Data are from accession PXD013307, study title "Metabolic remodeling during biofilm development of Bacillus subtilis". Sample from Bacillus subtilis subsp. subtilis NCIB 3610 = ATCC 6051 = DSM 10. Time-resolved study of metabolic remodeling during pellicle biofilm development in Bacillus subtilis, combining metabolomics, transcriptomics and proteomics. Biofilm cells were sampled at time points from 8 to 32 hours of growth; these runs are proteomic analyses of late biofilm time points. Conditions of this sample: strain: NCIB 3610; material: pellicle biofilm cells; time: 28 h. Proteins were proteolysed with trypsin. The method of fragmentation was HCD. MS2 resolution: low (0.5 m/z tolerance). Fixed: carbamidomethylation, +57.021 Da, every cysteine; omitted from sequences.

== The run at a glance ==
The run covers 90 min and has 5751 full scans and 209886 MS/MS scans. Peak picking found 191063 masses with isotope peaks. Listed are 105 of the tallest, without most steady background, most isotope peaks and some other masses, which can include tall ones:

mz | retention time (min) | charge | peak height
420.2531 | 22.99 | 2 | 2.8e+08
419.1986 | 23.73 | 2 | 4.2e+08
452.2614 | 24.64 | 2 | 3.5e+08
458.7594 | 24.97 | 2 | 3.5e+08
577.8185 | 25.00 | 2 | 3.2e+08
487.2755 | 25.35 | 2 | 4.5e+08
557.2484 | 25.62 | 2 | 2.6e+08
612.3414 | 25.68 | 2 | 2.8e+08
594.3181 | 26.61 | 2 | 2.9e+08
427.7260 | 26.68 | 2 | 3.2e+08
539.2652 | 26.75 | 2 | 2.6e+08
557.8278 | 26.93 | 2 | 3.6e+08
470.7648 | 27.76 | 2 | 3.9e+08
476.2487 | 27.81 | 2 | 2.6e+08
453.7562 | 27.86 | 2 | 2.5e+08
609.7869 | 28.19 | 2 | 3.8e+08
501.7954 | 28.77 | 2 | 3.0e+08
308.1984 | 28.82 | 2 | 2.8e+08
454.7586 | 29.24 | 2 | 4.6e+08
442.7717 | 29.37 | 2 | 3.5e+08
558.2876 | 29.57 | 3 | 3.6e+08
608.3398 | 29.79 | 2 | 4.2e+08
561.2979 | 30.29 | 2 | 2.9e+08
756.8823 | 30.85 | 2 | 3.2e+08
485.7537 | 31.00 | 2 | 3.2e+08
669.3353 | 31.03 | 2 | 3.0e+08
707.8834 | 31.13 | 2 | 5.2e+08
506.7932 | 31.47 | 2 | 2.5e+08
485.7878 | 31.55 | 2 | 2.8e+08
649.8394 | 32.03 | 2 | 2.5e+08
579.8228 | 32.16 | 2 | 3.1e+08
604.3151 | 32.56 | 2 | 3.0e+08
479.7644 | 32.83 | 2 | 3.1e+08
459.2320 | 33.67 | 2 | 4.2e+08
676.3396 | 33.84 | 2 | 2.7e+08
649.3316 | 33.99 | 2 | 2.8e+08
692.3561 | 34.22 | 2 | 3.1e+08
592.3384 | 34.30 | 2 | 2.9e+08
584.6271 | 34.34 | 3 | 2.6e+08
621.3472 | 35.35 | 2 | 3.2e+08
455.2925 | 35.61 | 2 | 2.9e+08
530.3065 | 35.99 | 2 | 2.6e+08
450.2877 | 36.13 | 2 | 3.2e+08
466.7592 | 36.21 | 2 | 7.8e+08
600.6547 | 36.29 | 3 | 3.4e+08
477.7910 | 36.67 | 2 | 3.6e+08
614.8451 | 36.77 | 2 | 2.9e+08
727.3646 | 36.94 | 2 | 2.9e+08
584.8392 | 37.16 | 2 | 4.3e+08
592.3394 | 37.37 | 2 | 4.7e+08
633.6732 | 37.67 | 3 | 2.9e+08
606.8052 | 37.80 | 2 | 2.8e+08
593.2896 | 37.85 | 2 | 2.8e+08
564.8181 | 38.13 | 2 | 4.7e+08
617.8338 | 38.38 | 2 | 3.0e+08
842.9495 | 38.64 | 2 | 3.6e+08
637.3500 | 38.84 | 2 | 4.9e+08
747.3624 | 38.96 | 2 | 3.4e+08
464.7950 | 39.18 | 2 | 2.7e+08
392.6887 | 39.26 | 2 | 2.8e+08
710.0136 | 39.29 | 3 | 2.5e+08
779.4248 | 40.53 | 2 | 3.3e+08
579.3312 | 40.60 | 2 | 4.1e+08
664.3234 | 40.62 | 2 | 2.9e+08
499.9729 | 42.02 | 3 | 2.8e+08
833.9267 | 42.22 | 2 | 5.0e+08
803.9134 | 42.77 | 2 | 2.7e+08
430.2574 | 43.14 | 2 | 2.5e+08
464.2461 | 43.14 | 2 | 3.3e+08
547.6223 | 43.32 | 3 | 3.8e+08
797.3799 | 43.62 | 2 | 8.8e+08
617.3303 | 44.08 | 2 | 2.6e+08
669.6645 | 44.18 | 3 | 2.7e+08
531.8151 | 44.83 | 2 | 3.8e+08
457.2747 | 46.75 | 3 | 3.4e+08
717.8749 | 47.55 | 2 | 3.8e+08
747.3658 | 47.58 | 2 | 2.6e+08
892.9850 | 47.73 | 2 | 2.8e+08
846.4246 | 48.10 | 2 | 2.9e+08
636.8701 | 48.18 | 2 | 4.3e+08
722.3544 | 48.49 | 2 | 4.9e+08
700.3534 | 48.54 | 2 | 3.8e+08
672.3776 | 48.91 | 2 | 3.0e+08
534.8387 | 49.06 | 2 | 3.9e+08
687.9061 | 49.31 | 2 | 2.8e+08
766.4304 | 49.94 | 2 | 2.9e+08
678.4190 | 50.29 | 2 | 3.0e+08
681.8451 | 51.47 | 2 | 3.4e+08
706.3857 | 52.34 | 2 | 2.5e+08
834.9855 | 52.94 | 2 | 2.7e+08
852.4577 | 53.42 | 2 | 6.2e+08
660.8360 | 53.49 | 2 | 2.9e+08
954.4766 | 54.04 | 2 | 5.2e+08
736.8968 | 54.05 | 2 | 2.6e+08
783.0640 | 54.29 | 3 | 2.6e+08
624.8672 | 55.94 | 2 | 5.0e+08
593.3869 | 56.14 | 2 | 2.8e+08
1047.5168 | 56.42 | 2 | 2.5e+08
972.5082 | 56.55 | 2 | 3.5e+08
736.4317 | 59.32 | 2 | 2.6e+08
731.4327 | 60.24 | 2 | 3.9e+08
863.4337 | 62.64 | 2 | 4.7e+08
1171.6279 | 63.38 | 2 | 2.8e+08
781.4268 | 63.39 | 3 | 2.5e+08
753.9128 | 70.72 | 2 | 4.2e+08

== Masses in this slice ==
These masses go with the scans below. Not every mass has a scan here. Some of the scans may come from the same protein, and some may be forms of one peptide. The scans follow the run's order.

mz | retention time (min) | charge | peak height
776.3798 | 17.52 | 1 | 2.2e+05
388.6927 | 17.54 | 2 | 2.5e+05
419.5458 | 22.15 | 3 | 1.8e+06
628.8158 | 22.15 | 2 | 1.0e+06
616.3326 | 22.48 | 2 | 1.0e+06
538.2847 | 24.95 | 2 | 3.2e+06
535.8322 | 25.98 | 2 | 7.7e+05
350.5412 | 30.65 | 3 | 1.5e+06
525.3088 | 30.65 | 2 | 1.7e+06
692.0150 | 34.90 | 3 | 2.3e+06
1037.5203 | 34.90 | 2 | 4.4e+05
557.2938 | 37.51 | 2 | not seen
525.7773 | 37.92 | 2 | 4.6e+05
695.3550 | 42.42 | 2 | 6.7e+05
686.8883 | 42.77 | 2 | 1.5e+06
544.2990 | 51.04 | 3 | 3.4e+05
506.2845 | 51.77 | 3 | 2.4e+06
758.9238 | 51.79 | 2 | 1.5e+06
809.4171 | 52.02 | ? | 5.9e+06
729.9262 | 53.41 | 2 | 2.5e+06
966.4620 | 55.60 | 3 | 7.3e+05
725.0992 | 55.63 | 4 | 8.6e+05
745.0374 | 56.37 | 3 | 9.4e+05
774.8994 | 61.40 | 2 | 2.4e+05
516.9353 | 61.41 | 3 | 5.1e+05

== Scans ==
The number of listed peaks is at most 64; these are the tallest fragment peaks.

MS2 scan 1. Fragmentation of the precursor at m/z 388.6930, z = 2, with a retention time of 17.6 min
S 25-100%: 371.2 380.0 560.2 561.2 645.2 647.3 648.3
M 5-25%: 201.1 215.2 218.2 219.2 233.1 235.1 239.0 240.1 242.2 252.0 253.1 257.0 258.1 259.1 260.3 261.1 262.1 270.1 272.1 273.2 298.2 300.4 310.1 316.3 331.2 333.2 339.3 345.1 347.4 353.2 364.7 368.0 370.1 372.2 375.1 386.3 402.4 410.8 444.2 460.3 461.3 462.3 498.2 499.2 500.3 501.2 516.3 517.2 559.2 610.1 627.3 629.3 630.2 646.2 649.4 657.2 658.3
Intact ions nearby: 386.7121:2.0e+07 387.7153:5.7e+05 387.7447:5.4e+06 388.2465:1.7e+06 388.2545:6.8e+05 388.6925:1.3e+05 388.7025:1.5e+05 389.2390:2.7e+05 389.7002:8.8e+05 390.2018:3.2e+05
Suggested sequence: QSGEDLK
Conf.: 99%
Source protein: Organic hydroperoxide resistance transcriptional regulator (ohrR, O34777)
Fragment matches:
| m/z | ion |
|---|---|
| 648.3 | y6 |
| 380.0 | prec-H2O^2+ |
| 561.2 | y5 |
| 499.2 | b5-H2O |
| 630.2 | b6 |
| 260.3 | y2 |
| 273.2 | b3 |
| 375.1 | y3 |
| 649.4 | y6 iso1 |
| 242.2 | y2-H2O |

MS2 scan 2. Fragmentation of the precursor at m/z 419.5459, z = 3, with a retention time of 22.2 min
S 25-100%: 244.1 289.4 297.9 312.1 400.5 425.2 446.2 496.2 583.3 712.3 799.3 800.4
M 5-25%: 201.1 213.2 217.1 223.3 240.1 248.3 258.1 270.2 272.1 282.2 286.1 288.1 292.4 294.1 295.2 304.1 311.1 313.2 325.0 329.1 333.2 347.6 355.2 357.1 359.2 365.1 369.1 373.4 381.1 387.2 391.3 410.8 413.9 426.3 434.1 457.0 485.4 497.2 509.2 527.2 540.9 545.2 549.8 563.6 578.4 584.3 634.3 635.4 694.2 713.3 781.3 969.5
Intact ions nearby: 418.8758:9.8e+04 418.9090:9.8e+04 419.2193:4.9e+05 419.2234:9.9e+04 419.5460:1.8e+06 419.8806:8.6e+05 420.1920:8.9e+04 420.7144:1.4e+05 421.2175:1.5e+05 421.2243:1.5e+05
Suggested sequence: TGEGLSESAIHR
Conf.: 99%
Source protein: Uncharacterized protein YyaL (yyaL, P37512)
Fragment matches:
| m/z | ion |
|---|---|
| 583.3 | y5 |
| 799.3 | y7 |
| 312.1 | y2 |
| 425.2 | y3 |
| 400.5 | y7^2+ |
| 800.4 | y7 iso1 |
| 496.2 | y4 |
| 712.3 | y6 |
| 485.4 | y9^2+ |
| 584.3 | y5 iso1 |
| 288.1 | b3 |
| 545.2 | b6 |
| 497.2 | y4 iso1 |
| 578.4 | y11^2+ |
| 294.1 | y2-H2O |
| 969.5 | y9 |
| 426.3 | y3 iso1 |
| 527.2 | b6-H2O |
| 357.1 | y6^2+ |
| 713.3 | y6 iso1 |
| 381.1 | b8^2+ |
| 549.8 | y10^2+ |

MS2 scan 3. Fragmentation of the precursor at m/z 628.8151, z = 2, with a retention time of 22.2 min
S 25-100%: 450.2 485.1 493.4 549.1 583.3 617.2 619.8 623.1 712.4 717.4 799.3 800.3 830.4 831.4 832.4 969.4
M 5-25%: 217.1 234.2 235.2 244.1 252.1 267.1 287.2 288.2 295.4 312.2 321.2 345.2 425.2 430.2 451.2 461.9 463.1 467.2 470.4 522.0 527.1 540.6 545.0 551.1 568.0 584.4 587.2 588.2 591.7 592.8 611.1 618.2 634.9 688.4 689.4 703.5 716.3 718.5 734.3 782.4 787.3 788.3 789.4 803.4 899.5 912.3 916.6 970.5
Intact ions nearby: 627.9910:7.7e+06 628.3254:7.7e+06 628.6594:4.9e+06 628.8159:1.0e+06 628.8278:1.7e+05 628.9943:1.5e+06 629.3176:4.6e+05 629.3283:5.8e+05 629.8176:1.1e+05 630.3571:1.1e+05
The same neutral mass as scan 2, in a different charge state and at about the same time. Recurring here: that scan's b3, y2, y3, y5, y6, y7 and y9.
Suggested sequence: TGEGLSESAIHR
Conf.: 99%
Source protein: Uncharacterized protein YyaL (yyaL, P37512)
Fragment matches:
| m/z | ion |
|---|---|
| 799.3 | y7 |
| 583.3 | y5 |
| 969.4 | y9 |
| 712.4 | y6 |
| 619.8 | prec-H2O^2+ |
| 800.3 | y7 iso1 |
| 312.2 | y2 |
| 345.2 | b4 |
| 584.4 | y5 iso1 |
| 288.2 | b3 |
| 430.2 | a5 |
| 970.5 | y9 iso1 |
| 425.2 | y3 |
| 782.4 | y7-NH3 |

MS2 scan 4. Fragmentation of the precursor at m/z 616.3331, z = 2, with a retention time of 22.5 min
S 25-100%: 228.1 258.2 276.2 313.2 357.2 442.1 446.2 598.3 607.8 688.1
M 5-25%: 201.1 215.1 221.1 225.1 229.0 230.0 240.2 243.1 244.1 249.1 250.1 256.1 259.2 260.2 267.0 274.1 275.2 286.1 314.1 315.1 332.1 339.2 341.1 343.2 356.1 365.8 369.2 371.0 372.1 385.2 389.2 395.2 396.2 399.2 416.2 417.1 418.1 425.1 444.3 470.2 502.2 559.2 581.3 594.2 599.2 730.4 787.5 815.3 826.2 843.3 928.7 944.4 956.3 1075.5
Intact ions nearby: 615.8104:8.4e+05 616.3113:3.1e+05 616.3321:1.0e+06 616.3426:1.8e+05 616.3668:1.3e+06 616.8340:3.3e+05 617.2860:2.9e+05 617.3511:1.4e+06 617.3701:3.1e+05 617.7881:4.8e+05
Suggested sequence: RMEQQGLITR
Conf.: 99%
Source protein: Organic hydroperoxide resistance transcriptional regulator (ohrR, O34777)
Fragment matches:
| m/z | ion |
|---|---|
| 276.2 | y2 |
| 258.2 | y2-H2O |
| 260.2 | a2 |
| 389.2 | y3 or a3 |
| 417.1 | b3 |
| 815.3 | y7 |
| 843.3 | b7 |
| 1075.5 | y9 |
| 730.4 | b6 |
| 559.2 | y5 |
| 956.3 | b8 |
| 502.2 | y4 |
| 399.2 | b3-H2O |
| 826.2 | b7-NH3 |
| 944.4 | y8 |

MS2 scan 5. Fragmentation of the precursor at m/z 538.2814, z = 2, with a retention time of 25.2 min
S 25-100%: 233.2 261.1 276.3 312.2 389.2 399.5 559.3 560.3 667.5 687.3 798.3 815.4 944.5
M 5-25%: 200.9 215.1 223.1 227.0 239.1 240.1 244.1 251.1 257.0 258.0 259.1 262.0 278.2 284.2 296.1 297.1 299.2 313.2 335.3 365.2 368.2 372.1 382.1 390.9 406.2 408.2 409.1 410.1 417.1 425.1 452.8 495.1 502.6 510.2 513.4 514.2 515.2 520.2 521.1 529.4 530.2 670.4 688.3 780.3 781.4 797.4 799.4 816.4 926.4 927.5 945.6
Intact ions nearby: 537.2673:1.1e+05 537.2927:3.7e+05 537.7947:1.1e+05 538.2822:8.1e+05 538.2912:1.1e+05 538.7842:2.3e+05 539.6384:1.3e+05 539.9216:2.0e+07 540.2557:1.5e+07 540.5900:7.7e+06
Compared with scan 4, this peptide measures about 156.10 Da lighter. Recurring here: that scan's y2, y5, y7 and y8. Shifted by that mass: scan 4's b3 to 261.1 (b2 here).
Suggested sequence: MEQQGLITR
Conf.: 99%
Source protein: Organic hydroperoxide resistance transcriptional regulator (ohrR, O34777)
Fragment matches:
| m/z | ion |
|---|---|
| 559.3 | y5 |
| 815.4 | y7 |
| 233.2 | a2 |
| 389.2 | y3 or b3 |
| 687.3 | y6 or b6 |
| 261.1 | b2 |
| 276.3 | y2 |
| 944.5 | y8 |
| 560.3 | y5 iso1 |
| 816.4 | y7 iso1 |
| 258.0 | y2-H2O |
| 945.6 | y8 iso1 |
| 927.5 | y8-NH3 |
| 408.2 | y7^2+ |
| 529.4 | prec-H2O^2+ |
| 797.4 | y7-H2O |
| 335.3 | y6-H2O^2+ |
| 926.4 | y8-H2O |

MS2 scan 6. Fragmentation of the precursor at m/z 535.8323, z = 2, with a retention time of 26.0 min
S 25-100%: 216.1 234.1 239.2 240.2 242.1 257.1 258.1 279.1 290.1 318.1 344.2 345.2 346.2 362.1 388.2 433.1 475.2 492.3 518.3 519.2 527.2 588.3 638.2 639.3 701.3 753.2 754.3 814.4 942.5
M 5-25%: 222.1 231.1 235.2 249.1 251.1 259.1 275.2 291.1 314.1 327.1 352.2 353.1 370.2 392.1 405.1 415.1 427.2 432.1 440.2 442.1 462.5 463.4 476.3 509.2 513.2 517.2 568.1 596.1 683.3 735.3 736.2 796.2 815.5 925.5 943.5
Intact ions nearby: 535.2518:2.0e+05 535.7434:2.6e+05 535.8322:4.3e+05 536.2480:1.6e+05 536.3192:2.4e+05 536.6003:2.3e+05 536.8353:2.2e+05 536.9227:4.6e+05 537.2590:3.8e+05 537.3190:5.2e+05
Suggested sequence: KQIIAELQK
Conf.: 99%
Source protein: Uncharacterized protein YyaL (yyaL, P37512)
Fragment matches:
| m/z | ion |
|---|---|
| 814.4 | y7 |
| 242.1 | b4^2+ |
| 701.3 | y6 |
| 588.3 | y5 |
| 257.1 | b2 |
| 388.2 | y3 |
| 942.5 | y8 |
| 925.5 | y8-NH3 |
| 683.3 | b6 |
| 275.2 | y2 |
| 815.5 | y7 iso1 |
| 370.2 | b3 |
| 353.1 | b3-NH3 |
| 517.2 | y4 |
| 943.5 | y8 iso1 |
| 352.2 | b3-H2O |

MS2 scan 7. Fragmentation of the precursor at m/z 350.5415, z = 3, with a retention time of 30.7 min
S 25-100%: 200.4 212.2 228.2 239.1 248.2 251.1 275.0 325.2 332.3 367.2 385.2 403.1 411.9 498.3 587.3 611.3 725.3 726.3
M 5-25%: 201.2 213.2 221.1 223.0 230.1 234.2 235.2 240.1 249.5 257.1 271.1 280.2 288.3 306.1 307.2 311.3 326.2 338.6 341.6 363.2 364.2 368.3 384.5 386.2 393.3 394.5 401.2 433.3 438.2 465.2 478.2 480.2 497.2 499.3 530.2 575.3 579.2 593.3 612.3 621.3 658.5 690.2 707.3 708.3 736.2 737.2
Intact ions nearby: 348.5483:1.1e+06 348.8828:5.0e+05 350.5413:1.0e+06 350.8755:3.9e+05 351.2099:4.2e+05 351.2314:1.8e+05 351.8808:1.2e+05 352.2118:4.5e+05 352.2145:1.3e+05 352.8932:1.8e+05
Suggested sequence: NIPNLIHTK
Conf.: 99%
Source protein: Uncharacterized protein YyaL (yyaL, P37512)
Fragment matches:
| m/z | ion |
|---|---|
| 411.9 | y7^2+ |
| 385.2 | y3 |
| 611.3 | y5 |
| 498.3 | y4 |
| 325.2 | b3 |
| 228.2 | b2 |
| 248.2 | y2 |
| 275.0 | y7^3+ |
| 386.2 | y3 iso1 |
| 307.2 | b3-H2O |
| 612.3 | y5 iso1 |
| 230.1 | y2-H2O |
| 499.3 | y4 iso1 |
| 306.1 | y5^2+ |
| 363.2 | y6^2+ |

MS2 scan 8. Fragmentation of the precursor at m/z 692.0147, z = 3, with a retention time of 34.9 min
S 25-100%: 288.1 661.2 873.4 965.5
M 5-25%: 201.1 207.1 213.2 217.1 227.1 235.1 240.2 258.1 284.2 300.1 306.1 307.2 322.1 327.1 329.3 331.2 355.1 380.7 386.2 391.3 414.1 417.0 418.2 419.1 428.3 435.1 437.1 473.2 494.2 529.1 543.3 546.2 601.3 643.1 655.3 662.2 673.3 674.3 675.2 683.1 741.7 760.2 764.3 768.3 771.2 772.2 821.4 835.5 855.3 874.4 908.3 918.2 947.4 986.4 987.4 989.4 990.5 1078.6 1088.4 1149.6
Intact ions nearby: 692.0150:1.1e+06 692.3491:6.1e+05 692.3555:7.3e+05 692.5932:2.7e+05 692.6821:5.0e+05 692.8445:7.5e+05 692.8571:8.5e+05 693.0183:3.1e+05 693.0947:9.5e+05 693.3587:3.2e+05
Suggested sequence: AFKPNDSILVAEQPEQCK
Conf.: 99%
Source protein: Uncharacterized protein YyaL (yyaL, P37512)
Fragment matches:
| m/z | ion |
|---|---|
| 661.2 | y5 |
| 873.4 | b8 |
| 989.4 | y8 |
| 662.2 | y5 iso1 |
| 986.4 | b9 |
| 772.2 | y6-NH3 |
| 760.2 | b7 |
| 918.2 | y7 |
| 1088.4 | y9 |
| 331.2 | y5^2+ |
| 655.3 | b6-H2O |
| 435.1 | y3 |
| 601.3 | y10^2+ |
| 987.4 | b9 iso1 |
| 874.4 | b8 iso1 |
| 494.2 | b9^2+ |
| 380.7 | b7^2+ |
| 990.5 | y8 iso1 |
| 771.2 | y6-H2O |
| 417.0 | y3-H2O |
| 543.3 | b10^2+ |
| 546.2 | y4-H2O |
| 437.1 | b8^2+ |
| 673.3 | b6 |

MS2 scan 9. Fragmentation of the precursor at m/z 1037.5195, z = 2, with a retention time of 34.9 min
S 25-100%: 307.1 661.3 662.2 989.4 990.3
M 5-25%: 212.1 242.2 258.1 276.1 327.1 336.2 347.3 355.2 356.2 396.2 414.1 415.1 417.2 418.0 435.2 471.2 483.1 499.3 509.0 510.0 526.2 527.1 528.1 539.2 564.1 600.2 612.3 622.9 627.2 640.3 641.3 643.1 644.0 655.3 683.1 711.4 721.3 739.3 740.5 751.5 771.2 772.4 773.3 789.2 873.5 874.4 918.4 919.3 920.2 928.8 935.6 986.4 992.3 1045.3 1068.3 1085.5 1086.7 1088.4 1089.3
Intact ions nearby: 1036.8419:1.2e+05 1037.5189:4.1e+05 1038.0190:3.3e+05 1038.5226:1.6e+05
The same neutral mass as scan 8, at another charge and at about the same time. The peaks in common include scan 8's b8, b9, y3, y5, y7, y8 and y9.
Suggested sequence: AFKPNDSILVAEQPEQCK
Conf.: 99%
Source protein: Uncharacterized protein YyaL (yyaL, P37512)
Fragment matches:
| m/z | ion |
|---|---|
| 661.3 | y5 |
| 307.1 | y2 |
| 989.4 | y8 |
| 918.4 | y7 |
| 1088.4 | y9 |
| 1085.5 | b10 |
| 789.2 | y6 |
| 1089.3 | y9 iso1 |
| 655.3 | b6-H2O |
| 435.2 | y3 |
| 873.5 | b8 |
| 986.4 | b9 |
| 1086.7 | b10 iso1 |
| 919.3 | y7 iso1 |
| 347.3 | b3 |
| 564.1 | y4 |
| 417.2 | y3-H2O |

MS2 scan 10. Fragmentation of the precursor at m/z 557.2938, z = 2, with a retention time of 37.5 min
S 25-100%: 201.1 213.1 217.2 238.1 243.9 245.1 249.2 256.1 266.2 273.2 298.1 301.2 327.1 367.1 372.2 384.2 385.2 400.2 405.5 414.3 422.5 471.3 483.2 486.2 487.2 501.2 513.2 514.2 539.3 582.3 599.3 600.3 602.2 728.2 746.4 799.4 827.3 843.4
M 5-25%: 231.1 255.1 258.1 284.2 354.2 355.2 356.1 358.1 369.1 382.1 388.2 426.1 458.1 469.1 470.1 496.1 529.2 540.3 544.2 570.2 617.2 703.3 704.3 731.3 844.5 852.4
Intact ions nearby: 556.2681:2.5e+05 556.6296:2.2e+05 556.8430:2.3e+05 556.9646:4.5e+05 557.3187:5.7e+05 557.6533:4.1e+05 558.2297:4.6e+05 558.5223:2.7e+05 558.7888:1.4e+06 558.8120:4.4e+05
Suggested sequence: (+42.01)-MPNKSKPNR
Conf.: 40%
Alternatives: other [60%]
Source protein: Uncharacterized protein YyaL (yyaL, P37512) (or a close relative), if the peptide is right
Fragment matches:
| m/z | ion |
|---|---|
| 843.4 | y7 |
| 422.5 | y7^2+ |
| 728.2 | b6 |
| 600.3 | b5 |
| 367.1 | b3-H2O |
| 514.2 | y4 |
| 513.2 | b4 |
| 369.1 | y3-NH3 |
| 844.5 | y7 iso1 |

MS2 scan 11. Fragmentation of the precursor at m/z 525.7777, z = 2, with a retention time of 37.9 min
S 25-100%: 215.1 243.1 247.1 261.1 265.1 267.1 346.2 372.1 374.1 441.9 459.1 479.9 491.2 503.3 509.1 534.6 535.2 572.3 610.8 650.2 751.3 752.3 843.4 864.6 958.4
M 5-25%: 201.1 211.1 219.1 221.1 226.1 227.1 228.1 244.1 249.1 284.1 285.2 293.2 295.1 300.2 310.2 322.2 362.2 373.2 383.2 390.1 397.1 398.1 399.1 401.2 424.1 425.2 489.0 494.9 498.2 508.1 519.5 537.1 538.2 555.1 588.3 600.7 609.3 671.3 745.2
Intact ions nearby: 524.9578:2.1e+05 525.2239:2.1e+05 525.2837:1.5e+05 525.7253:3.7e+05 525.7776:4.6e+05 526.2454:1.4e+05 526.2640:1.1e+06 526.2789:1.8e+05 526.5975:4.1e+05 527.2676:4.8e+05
Suggested sequence: DAITFIENK
Conf.: 99%
Source protein: Uncharacterized protein YyaL (yyaL, P37512)
Fragment matches:
| m/z | ion |
|---|---|
| 751.3 | y6 |
| 261.1 | y2 |
| 650.2 | y5 |
| 503.3 | y4 |
| 864.6 | y7 |
| 752.3 | y6 iso1 |
| 243.1 | y2-H2O or y4-H2O^2+ |
| 390.1 | y3 |
| 300.2 | b3 |
| 401.2 | b4 |
| 383.2 | b4-H2O |

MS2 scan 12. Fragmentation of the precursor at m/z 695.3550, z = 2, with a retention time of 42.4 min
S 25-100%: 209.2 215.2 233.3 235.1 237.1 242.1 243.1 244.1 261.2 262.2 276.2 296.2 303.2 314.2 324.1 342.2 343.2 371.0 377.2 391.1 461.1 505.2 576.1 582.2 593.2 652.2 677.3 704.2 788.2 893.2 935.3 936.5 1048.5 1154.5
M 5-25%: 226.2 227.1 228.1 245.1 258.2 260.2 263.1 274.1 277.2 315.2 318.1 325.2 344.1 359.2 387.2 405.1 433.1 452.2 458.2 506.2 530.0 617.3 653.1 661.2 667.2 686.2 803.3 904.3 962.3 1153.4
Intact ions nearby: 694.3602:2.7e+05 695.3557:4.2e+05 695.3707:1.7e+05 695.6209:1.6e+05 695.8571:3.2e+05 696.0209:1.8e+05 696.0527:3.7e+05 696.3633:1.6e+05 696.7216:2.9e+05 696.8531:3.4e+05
Suggested sequence: EIVIFGSADDPAR
Conf.: 99%
Source protein: Uncharacterized protein YyaL (yyaL, P37512)
Fragment matches:
| m/z | ion |
|---|---|
| 343.2 | y3 |
| 935.3 | y9 |
| 243.1 | b2 |
| 215.2 | a2 |
| 788.2 | y8 |
| 342.2 | b3 |
| 1048.5 | y10 |
| 314.2 | a3 |
| 936.5 | y9 iso1 |
| 324.1 | b3-H2O |
| 458.2 | y4 |
| 686.2 | prec-H2O^2+ |

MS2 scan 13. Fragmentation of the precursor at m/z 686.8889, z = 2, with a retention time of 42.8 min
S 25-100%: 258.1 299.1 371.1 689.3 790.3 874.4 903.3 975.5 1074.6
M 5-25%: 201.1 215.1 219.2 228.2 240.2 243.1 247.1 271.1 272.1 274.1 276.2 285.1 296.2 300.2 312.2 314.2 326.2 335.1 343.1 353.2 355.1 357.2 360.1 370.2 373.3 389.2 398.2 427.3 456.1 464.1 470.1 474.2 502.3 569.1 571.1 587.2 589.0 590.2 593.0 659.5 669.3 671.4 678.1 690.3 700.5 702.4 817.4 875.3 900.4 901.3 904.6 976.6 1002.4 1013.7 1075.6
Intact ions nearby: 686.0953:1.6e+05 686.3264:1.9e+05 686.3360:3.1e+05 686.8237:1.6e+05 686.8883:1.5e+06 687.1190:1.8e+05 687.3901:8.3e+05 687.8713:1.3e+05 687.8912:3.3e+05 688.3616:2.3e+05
Suggested sequence: LGQVTGDLSLIEK
Conf.: 99%
Source protein: Uncharacterized protein YyaL (yyaL, P37512)
Fragment matches:
| m/z | ion |
|---|---|
| 299.1 | b3 |
| 975.5 | y9 |
| 258.1 | y2-H2O |
| 874.4 | y8 |
| 1074.6 | y10 |
| 371.1 | y3-H2O |
| 976.6 | y9 iso1 |
| 389.2 | y3 |
| 702.4 | y6 |
| 276.2 | y2 |
| 370.2 | a4 |
| 1075.6 | y10 iso1 |
| 398.2 | b4 |
| 271.1 | a3 |
| 875.3 | y8 iso1 |
| 817.4 | y7 |
| 502.3 | y4 |
| 678.1 | prec-H2O^2+ |
| 671.4 | b7 |

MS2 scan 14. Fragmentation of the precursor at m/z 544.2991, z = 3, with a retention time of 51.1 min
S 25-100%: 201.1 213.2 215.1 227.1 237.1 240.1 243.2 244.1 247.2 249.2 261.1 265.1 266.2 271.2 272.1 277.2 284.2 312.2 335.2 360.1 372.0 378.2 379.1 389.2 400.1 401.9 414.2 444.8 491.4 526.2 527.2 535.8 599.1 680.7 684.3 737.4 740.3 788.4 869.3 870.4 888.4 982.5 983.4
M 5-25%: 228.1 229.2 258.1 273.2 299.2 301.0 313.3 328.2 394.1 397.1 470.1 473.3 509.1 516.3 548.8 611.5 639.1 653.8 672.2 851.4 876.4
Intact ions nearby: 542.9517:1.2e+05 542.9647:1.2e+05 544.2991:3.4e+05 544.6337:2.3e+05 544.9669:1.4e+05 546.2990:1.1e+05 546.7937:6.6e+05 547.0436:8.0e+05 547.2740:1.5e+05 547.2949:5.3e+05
Suggested sequence: SALYTLLETLHQKN
Conf.: 99%
Source protein: Organic hydroperoxide resistance transcriptional regulator (ohrR, O34777)
Fragment matches:
| m/z | ion |
|---|---|
| 599.1 | y10^2+ |
| 680.7 | y11^2+ |
| 272.1 | b3 |
| 526.2 | y4 |
| 737.4 | y12^2+ |
| 869.3 | y7 |
| 740.3 | y6 |
| 261.1 | y2 |
| 982.5 | y8 |
| 244.1 | a3 |
| 243.2 | y2-H2O |
| 389.2 | y3 |
| 509.1 | y4-NH3 |
| 851.4 | y7-H2O |
| 328.2 | y8^3+ |

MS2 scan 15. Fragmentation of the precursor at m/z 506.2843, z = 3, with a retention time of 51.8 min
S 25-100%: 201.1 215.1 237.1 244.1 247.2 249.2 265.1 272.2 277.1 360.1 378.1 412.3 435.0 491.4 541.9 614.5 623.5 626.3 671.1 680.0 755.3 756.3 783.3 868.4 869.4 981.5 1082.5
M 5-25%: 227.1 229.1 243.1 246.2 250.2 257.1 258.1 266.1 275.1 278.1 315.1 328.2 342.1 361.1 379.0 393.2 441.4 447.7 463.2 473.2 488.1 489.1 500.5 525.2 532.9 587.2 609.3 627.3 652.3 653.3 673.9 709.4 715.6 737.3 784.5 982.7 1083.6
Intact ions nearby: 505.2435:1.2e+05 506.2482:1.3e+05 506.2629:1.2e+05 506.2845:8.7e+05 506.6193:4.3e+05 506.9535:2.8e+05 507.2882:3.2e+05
Compared with scan 14, this peptide measures about 114.04 Da lighter. Recurring here: scan 14's b3. Moved by the same mass: that scan's y3 to 275.1 (y2 here), y4 to 412.3 (y3 here), y6 to 626.3 (y5 here), y7 to 755.3 (y6 here), y8 to 868.4 (y7 here).
Suggested sequence: SALYTLLETLHQK
Conf.: 99%
Source protein: Organic hydroperoxide resistance transcriptional regulator (ohrR, O34777)
Fragment matches:
| m/z | ion |
|---|---|
| 868.4 | y7 |
| 755.3 | y6 |
| 623.5 | y10^2+ |
| 541.9 | y9^2+ |
| 680.0 | y11^2+ |
| 412.3 | y3 |
| 626.3 | y5 |
| 491.4 | y8^2+ |
| 981.5 | y8 |
| 378.1 | y6^2+ |
| 435.0 | y7^2+ |
| 1082.5 | y9 |
| 244.1 | a3 |
| 272.2 | b3 |
| 869.4 | y7 iso1 |
| 756.3 | y6 iso1 |
| 275.1 | y2 |
| 982.7 | y8 iso1 |
| 525.2 | y4 |
| 715.6 | y12^2+ |
| 1083.6 | y9 iso1 |
| 532.9 | y9-H2O^2+ |
| 737.3 | y6-H2O |
| 627.3 | y5 iso1 |
| 609.3 | y5-NH3 |
| 500.5 | prec-H2O^3+ |
| 257.1 | y2-H2O |

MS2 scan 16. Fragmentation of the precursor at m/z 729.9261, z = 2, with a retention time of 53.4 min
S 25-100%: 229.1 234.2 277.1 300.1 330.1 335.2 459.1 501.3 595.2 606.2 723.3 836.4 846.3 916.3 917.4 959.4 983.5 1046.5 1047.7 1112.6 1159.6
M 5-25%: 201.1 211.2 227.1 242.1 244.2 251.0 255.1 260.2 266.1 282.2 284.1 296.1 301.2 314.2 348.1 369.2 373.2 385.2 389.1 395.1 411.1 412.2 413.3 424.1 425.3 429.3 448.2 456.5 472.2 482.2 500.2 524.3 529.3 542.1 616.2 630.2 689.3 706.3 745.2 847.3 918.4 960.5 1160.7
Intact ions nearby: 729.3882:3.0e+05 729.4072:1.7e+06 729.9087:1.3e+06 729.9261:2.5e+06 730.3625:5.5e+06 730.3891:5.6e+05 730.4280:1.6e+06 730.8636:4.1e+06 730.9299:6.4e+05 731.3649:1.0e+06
Suggested sequence: SVLISLTEDGALLK
Conf.: 99%
Source protein: Organic hydroperoxide resistance transcriptional regulator (ohrR, O34777)
Fragment matches:
| m/z | ion |
|---|---|
| 1046.5 | y10 |
| 300.1 | b3 |
| 846.3 | y8 |
| 1047.7 | y10 iso1 |
| 1159.6 | y11 |
| 501.3 | y5 |
| 959.4 | y9 |
| 373.2 | y3 |
| 847.3 | y8 iso1 |
| 1160.7 | y11 iso1 |
| 745.2 | y7 |
| 260.2 | y2 |
| 413.3 | b4 |
| 482.2 | b5-H2O |
| 960.5 | y9 iso1 |
| 500.2 | b5 |
| 472.2 | a5 |
| 282.2 | b3-H2O |
| 385.2 | a4 |
| 242.1 | y2-H2O |

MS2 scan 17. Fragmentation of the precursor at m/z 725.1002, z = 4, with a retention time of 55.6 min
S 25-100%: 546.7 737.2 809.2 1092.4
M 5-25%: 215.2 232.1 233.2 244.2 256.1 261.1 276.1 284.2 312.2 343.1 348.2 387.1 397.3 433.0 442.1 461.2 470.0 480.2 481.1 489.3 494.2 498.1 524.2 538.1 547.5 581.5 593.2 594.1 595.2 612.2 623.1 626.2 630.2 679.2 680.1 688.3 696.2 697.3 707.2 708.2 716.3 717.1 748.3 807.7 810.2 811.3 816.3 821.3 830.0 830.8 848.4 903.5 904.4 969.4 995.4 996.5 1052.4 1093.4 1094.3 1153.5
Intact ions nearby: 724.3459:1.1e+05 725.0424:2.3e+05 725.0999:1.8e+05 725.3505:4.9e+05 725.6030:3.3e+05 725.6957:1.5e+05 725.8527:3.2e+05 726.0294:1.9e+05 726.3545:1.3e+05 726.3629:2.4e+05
Suggested sequence: SPYLLQHAHNPVDWFPWGEEAFEK
Conf.: 99%
Source protein: Uncharacterized protein YyaL (yyaL, P37512)
Fragment matches:
| m/z | ion |
|---|---|
| 737.2 | b13^2+ |
| 809.2 | y7 |
| 546.7 | y9^2+ |
| 1092.4 | y9 |
| 581.5 | b10^2+ |
| 995.4 | y8 |
| 1093.4 | y9 iso1 |
| 830.0 | b14^2+ |
| 810.2 | y7 iso1 |
| 312.2 | y5^2+ |
| 996.5 | y8 iso1 |
| 903.5 | b15^2+ |
| 697.3 | b17^3+ |
| 716.3 | b18^3+ |
| 623.1 | y5 |
| 1153.5 | y19-H2O^2+ |
| 461.2 | b4 |
| 524.2 | b9^2+ |
| 348.2 | b3 |
| 494.2 | y4 |
| 679.2 | b12^2+ |
| 276.1 | y2 |
| 498.1 | y8^2+ |

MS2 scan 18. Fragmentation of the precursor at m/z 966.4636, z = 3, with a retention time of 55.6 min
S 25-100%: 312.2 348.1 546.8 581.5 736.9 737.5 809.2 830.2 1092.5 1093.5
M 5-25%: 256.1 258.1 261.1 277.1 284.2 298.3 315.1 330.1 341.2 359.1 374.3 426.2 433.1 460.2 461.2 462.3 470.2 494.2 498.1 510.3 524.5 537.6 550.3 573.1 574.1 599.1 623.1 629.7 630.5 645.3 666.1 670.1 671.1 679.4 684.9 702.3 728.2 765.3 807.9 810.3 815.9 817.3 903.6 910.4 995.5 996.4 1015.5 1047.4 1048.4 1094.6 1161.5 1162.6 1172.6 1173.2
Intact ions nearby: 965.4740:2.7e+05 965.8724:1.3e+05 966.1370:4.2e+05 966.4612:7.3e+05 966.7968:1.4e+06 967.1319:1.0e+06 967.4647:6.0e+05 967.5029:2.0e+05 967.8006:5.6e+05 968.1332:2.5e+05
Same neutral mass as scan 17, at another charge and at about the same time. The peaks in common include that scan's b14^2+, b15^2+, y4, y5^2+, y7, y8, y9 and y9^2+.
Suggested sequence: SPYLLQHAHNPVDWFPWGEEAFEK
Conf.: 99%
Source protein: Uncharacterized protein YyaL (yyaL, P37512)
Fragment matches:
| m/z | ion |
|---|---|
| 1092.5 | y9 |
| 581.5 | b10^2+ |
| 736.9 | b13^2+ |
| 1093.5 | y9 iso1 |
| 809.2 | y7 |
| 546.8 | y9^2+ |
| 348.1 | b3 |
| 312.2 | y5^2+ |
| 830.2 | b14^2+ |
| 461.2 | b4 |
| 494.2 | y4 |
| 1161.5 | b10 |
| 995.5 | y8 |
| 679.4 | b12^2+ |
| 258.1 | y2-H2O |
| 810.3 | y7 iso1 |
| 524.5 | b9^2+ |
| 330.1 | b3-H2O |
| 903.6 | b15^2+ |
| 702.3 | b6 |
| 996.4 | y8 iso1 |
| 910.4 | b8 |

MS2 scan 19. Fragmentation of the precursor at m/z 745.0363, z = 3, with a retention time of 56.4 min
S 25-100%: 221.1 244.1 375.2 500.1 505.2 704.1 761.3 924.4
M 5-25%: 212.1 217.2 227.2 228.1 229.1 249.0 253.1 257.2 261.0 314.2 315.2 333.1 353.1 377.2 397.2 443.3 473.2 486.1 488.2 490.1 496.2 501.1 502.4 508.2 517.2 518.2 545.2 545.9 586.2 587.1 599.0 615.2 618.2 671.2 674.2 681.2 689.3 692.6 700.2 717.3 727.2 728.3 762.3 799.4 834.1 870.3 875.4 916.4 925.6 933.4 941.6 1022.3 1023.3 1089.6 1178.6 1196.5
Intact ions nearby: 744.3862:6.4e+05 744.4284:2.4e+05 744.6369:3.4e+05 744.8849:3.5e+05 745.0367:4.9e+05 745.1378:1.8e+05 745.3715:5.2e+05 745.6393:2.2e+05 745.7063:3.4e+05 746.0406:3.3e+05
Suggested sequence: TFQQLASGFDTIYGGFGQAPK
Conf.: 99%
Source protein: Uncharacterized protein YyaL (yyaL, P37512)
Fragment matches:
| m/z | ion |
|---|---|
| 761.3 | y8 |
| 924.4 | y9 |
| 244.1 | y2 |
| 500.1 | y5 |
| 505.2 | b4 |
| 221.1 | a2 |
| 618.2 | b5 |
| 925.6 | y9 iso1 |
| 762.3 | y8 iso1 |
| 315.2 | y3 |
| 689.3 | b6 |
| 249.0 | b2 |
| 443.3 | y4 |
| 1196.5 | b11 |
| 377.2 | b3 |

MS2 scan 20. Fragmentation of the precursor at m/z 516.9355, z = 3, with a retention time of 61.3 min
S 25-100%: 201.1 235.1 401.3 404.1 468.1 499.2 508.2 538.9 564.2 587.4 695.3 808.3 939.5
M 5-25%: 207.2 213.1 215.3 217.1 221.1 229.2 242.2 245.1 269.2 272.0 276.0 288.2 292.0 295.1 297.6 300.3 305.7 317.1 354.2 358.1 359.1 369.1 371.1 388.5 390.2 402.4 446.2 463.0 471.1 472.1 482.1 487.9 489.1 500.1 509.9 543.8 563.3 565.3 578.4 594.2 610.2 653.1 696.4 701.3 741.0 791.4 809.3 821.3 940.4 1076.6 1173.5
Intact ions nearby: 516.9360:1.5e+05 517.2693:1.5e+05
Suggested sequence: FPMPHMLMYLLR
Conf.: 99%
Source protein: Uncharacterized protein YyaL (yyaL, P37512)
Fragment matches:
| m/z | ion |
|---|---|
| 587.4 | y9^2+ |
| 538.9 | y8^2+ |
| 695.3 | y5 |
| 468.1 | y11^3+ |
| 808.3 | y6 |
| 564.2 | y4 |
| 939.5 | y7 |
| 201.1 | y3^2+ |
| 401.3 | y3 |
| 701.3 | y11^2+ |
| 245.1 | b2 |
| 217.1 | a2 |
| 371.1 | b6^2+ |
| 653.1 | y10^2+ |
| 809.3 | y6 iso1 |
| 288.2 | y2 |
| 1173.5 | y9 |
| 940.4 | y7 iso1 |
| 696.4 | y5 iso1 |
| 565.3 | y4 iso1 |
| 610.2 | b5 |
| 791.4 | y6-NH3 |
| 305.7 | b5^2+ |
| 1076.6 | y8 |

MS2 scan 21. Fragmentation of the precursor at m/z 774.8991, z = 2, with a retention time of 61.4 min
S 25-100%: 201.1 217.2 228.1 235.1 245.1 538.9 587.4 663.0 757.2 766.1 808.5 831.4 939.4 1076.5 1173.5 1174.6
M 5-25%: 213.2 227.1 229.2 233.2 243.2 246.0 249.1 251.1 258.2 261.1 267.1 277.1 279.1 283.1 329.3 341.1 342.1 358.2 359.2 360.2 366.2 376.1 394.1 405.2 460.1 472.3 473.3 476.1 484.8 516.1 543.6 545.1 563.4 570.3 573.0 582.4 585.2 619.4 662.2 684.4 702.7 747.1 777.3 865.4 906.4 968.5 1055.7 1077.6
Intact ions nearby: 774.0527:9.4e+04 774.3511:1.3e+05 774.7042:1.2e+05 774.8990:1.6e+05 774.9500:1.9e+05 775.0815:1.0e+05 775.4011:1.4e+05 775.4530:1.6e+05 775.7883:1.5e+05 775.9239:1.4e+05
The same neutral mass as scan 20, at another charge and at about the same time. The peaks in common include that scan's b2, y6, y7, y8, y8^2+, y9 and y9^2+.
Suggested sequence: FPMPHMLMYLLR
Conf.: 90%
Source protein: Uncharacterized protein YyaL (yyaL, P37512)
Fragment matches:
| m/z | ion |
|---|---|
| 587.4 | y9^2+ |
| 1173.5 | y9 |
| 538.9 | y8^2+ |
| 808.5 | y6 |
| 939.4 | y7 |
| 245.1 | b2 |
| 217.2 | a2 |
| 1174.6 | y9 iso1 |
| 1076.5 | y8 |
| 766.1 | prec-H2O^2+ |
| 1077.6 | y8 iso1 |
| 376.1 | b3 |
| 227.1 | b2-H2O |

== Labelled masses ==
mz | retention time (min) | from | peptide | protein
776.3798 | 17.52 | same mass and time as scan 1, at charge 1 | QSGEDLK | ohrR
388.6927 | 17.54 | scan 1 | QSGEDLK | ohrR
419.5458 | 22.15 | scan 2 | TGEGLSESAIHR | yyaL
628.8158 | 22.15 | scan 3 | TGEGLSESAIHR | yyaL
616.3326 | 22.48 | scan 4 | RMEQQGLITR | ohrR
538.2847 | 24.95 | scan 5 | MEQQGLITR | ohrR
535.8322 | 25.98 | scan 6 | KQIIAELQK | yyaL
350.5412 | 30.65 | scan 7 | NIPNLIHTK | yyaL
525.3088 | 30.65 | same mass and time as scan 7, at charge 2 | NIPNLIHTK | yyaL
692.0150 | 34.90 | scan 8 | AFKPNDSILVAEQPEQCK | yyaL
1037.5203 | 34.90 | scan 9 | AFKPNDSILVAEQPEQCK | yyaL
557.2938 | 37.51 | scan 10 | (+42.01)-MPNKSKPNR (only a guess) | yyaL (or a close relative), if the peptide is right
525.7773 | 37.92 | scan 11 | DAITFIENK | yyaL
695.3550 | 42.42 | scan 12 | EIVIFGSADDPAR | yyaL
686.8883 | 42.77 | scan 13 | LGQVTGDLSLIEK | yyaL
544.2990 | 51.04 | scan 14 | SALYTLLETLHQKN | ohrR
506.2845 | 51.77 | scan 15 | SALYTLLETLHQK | ohrR
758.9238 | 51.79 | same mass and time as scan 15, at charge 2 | SALYTLLETLHQK | ohrR
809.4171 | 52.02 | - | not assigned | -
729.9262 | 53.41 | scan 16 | SVLISLTEDGALLK | ohrR
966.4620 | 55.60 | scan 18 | SPYLLQHAHNPVDWFPWGEEAFEK | yyaL
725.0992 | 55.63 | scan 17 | SPYLLQHAHNPVDWFPWGEEAFEK | yyaL
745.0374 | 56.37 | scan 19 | TFQQLASGFDTIYGGFGQAPK | yyaL
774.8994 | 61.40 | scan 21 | FPMPHMLMYLLR | yyaL
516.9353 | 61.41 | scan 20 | FPMPHMLMYLLR | yyaL

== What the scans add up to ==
- Scans 1, 4, 5, 14, 15 and 16: 6 peptides of Organic hydroperoxide resistance transcriptional regulator (ohrR, O34777). These scans cover residues 77-86, 95-108, 124-130 and 134-147 of its 147 residues.
- Scans 2, 3, 6, 7, 8, 9, 11, 12, 13, 17, 18, 19, 20 and 21: 10 peptides of Uncharacterized protein YyaL (yyaL, P37512). These scans cover residues 15-38, 176-220, 367-375, 447-455, 558-570 and 605-644 of its 689 residues. Scan 10 may belong here too.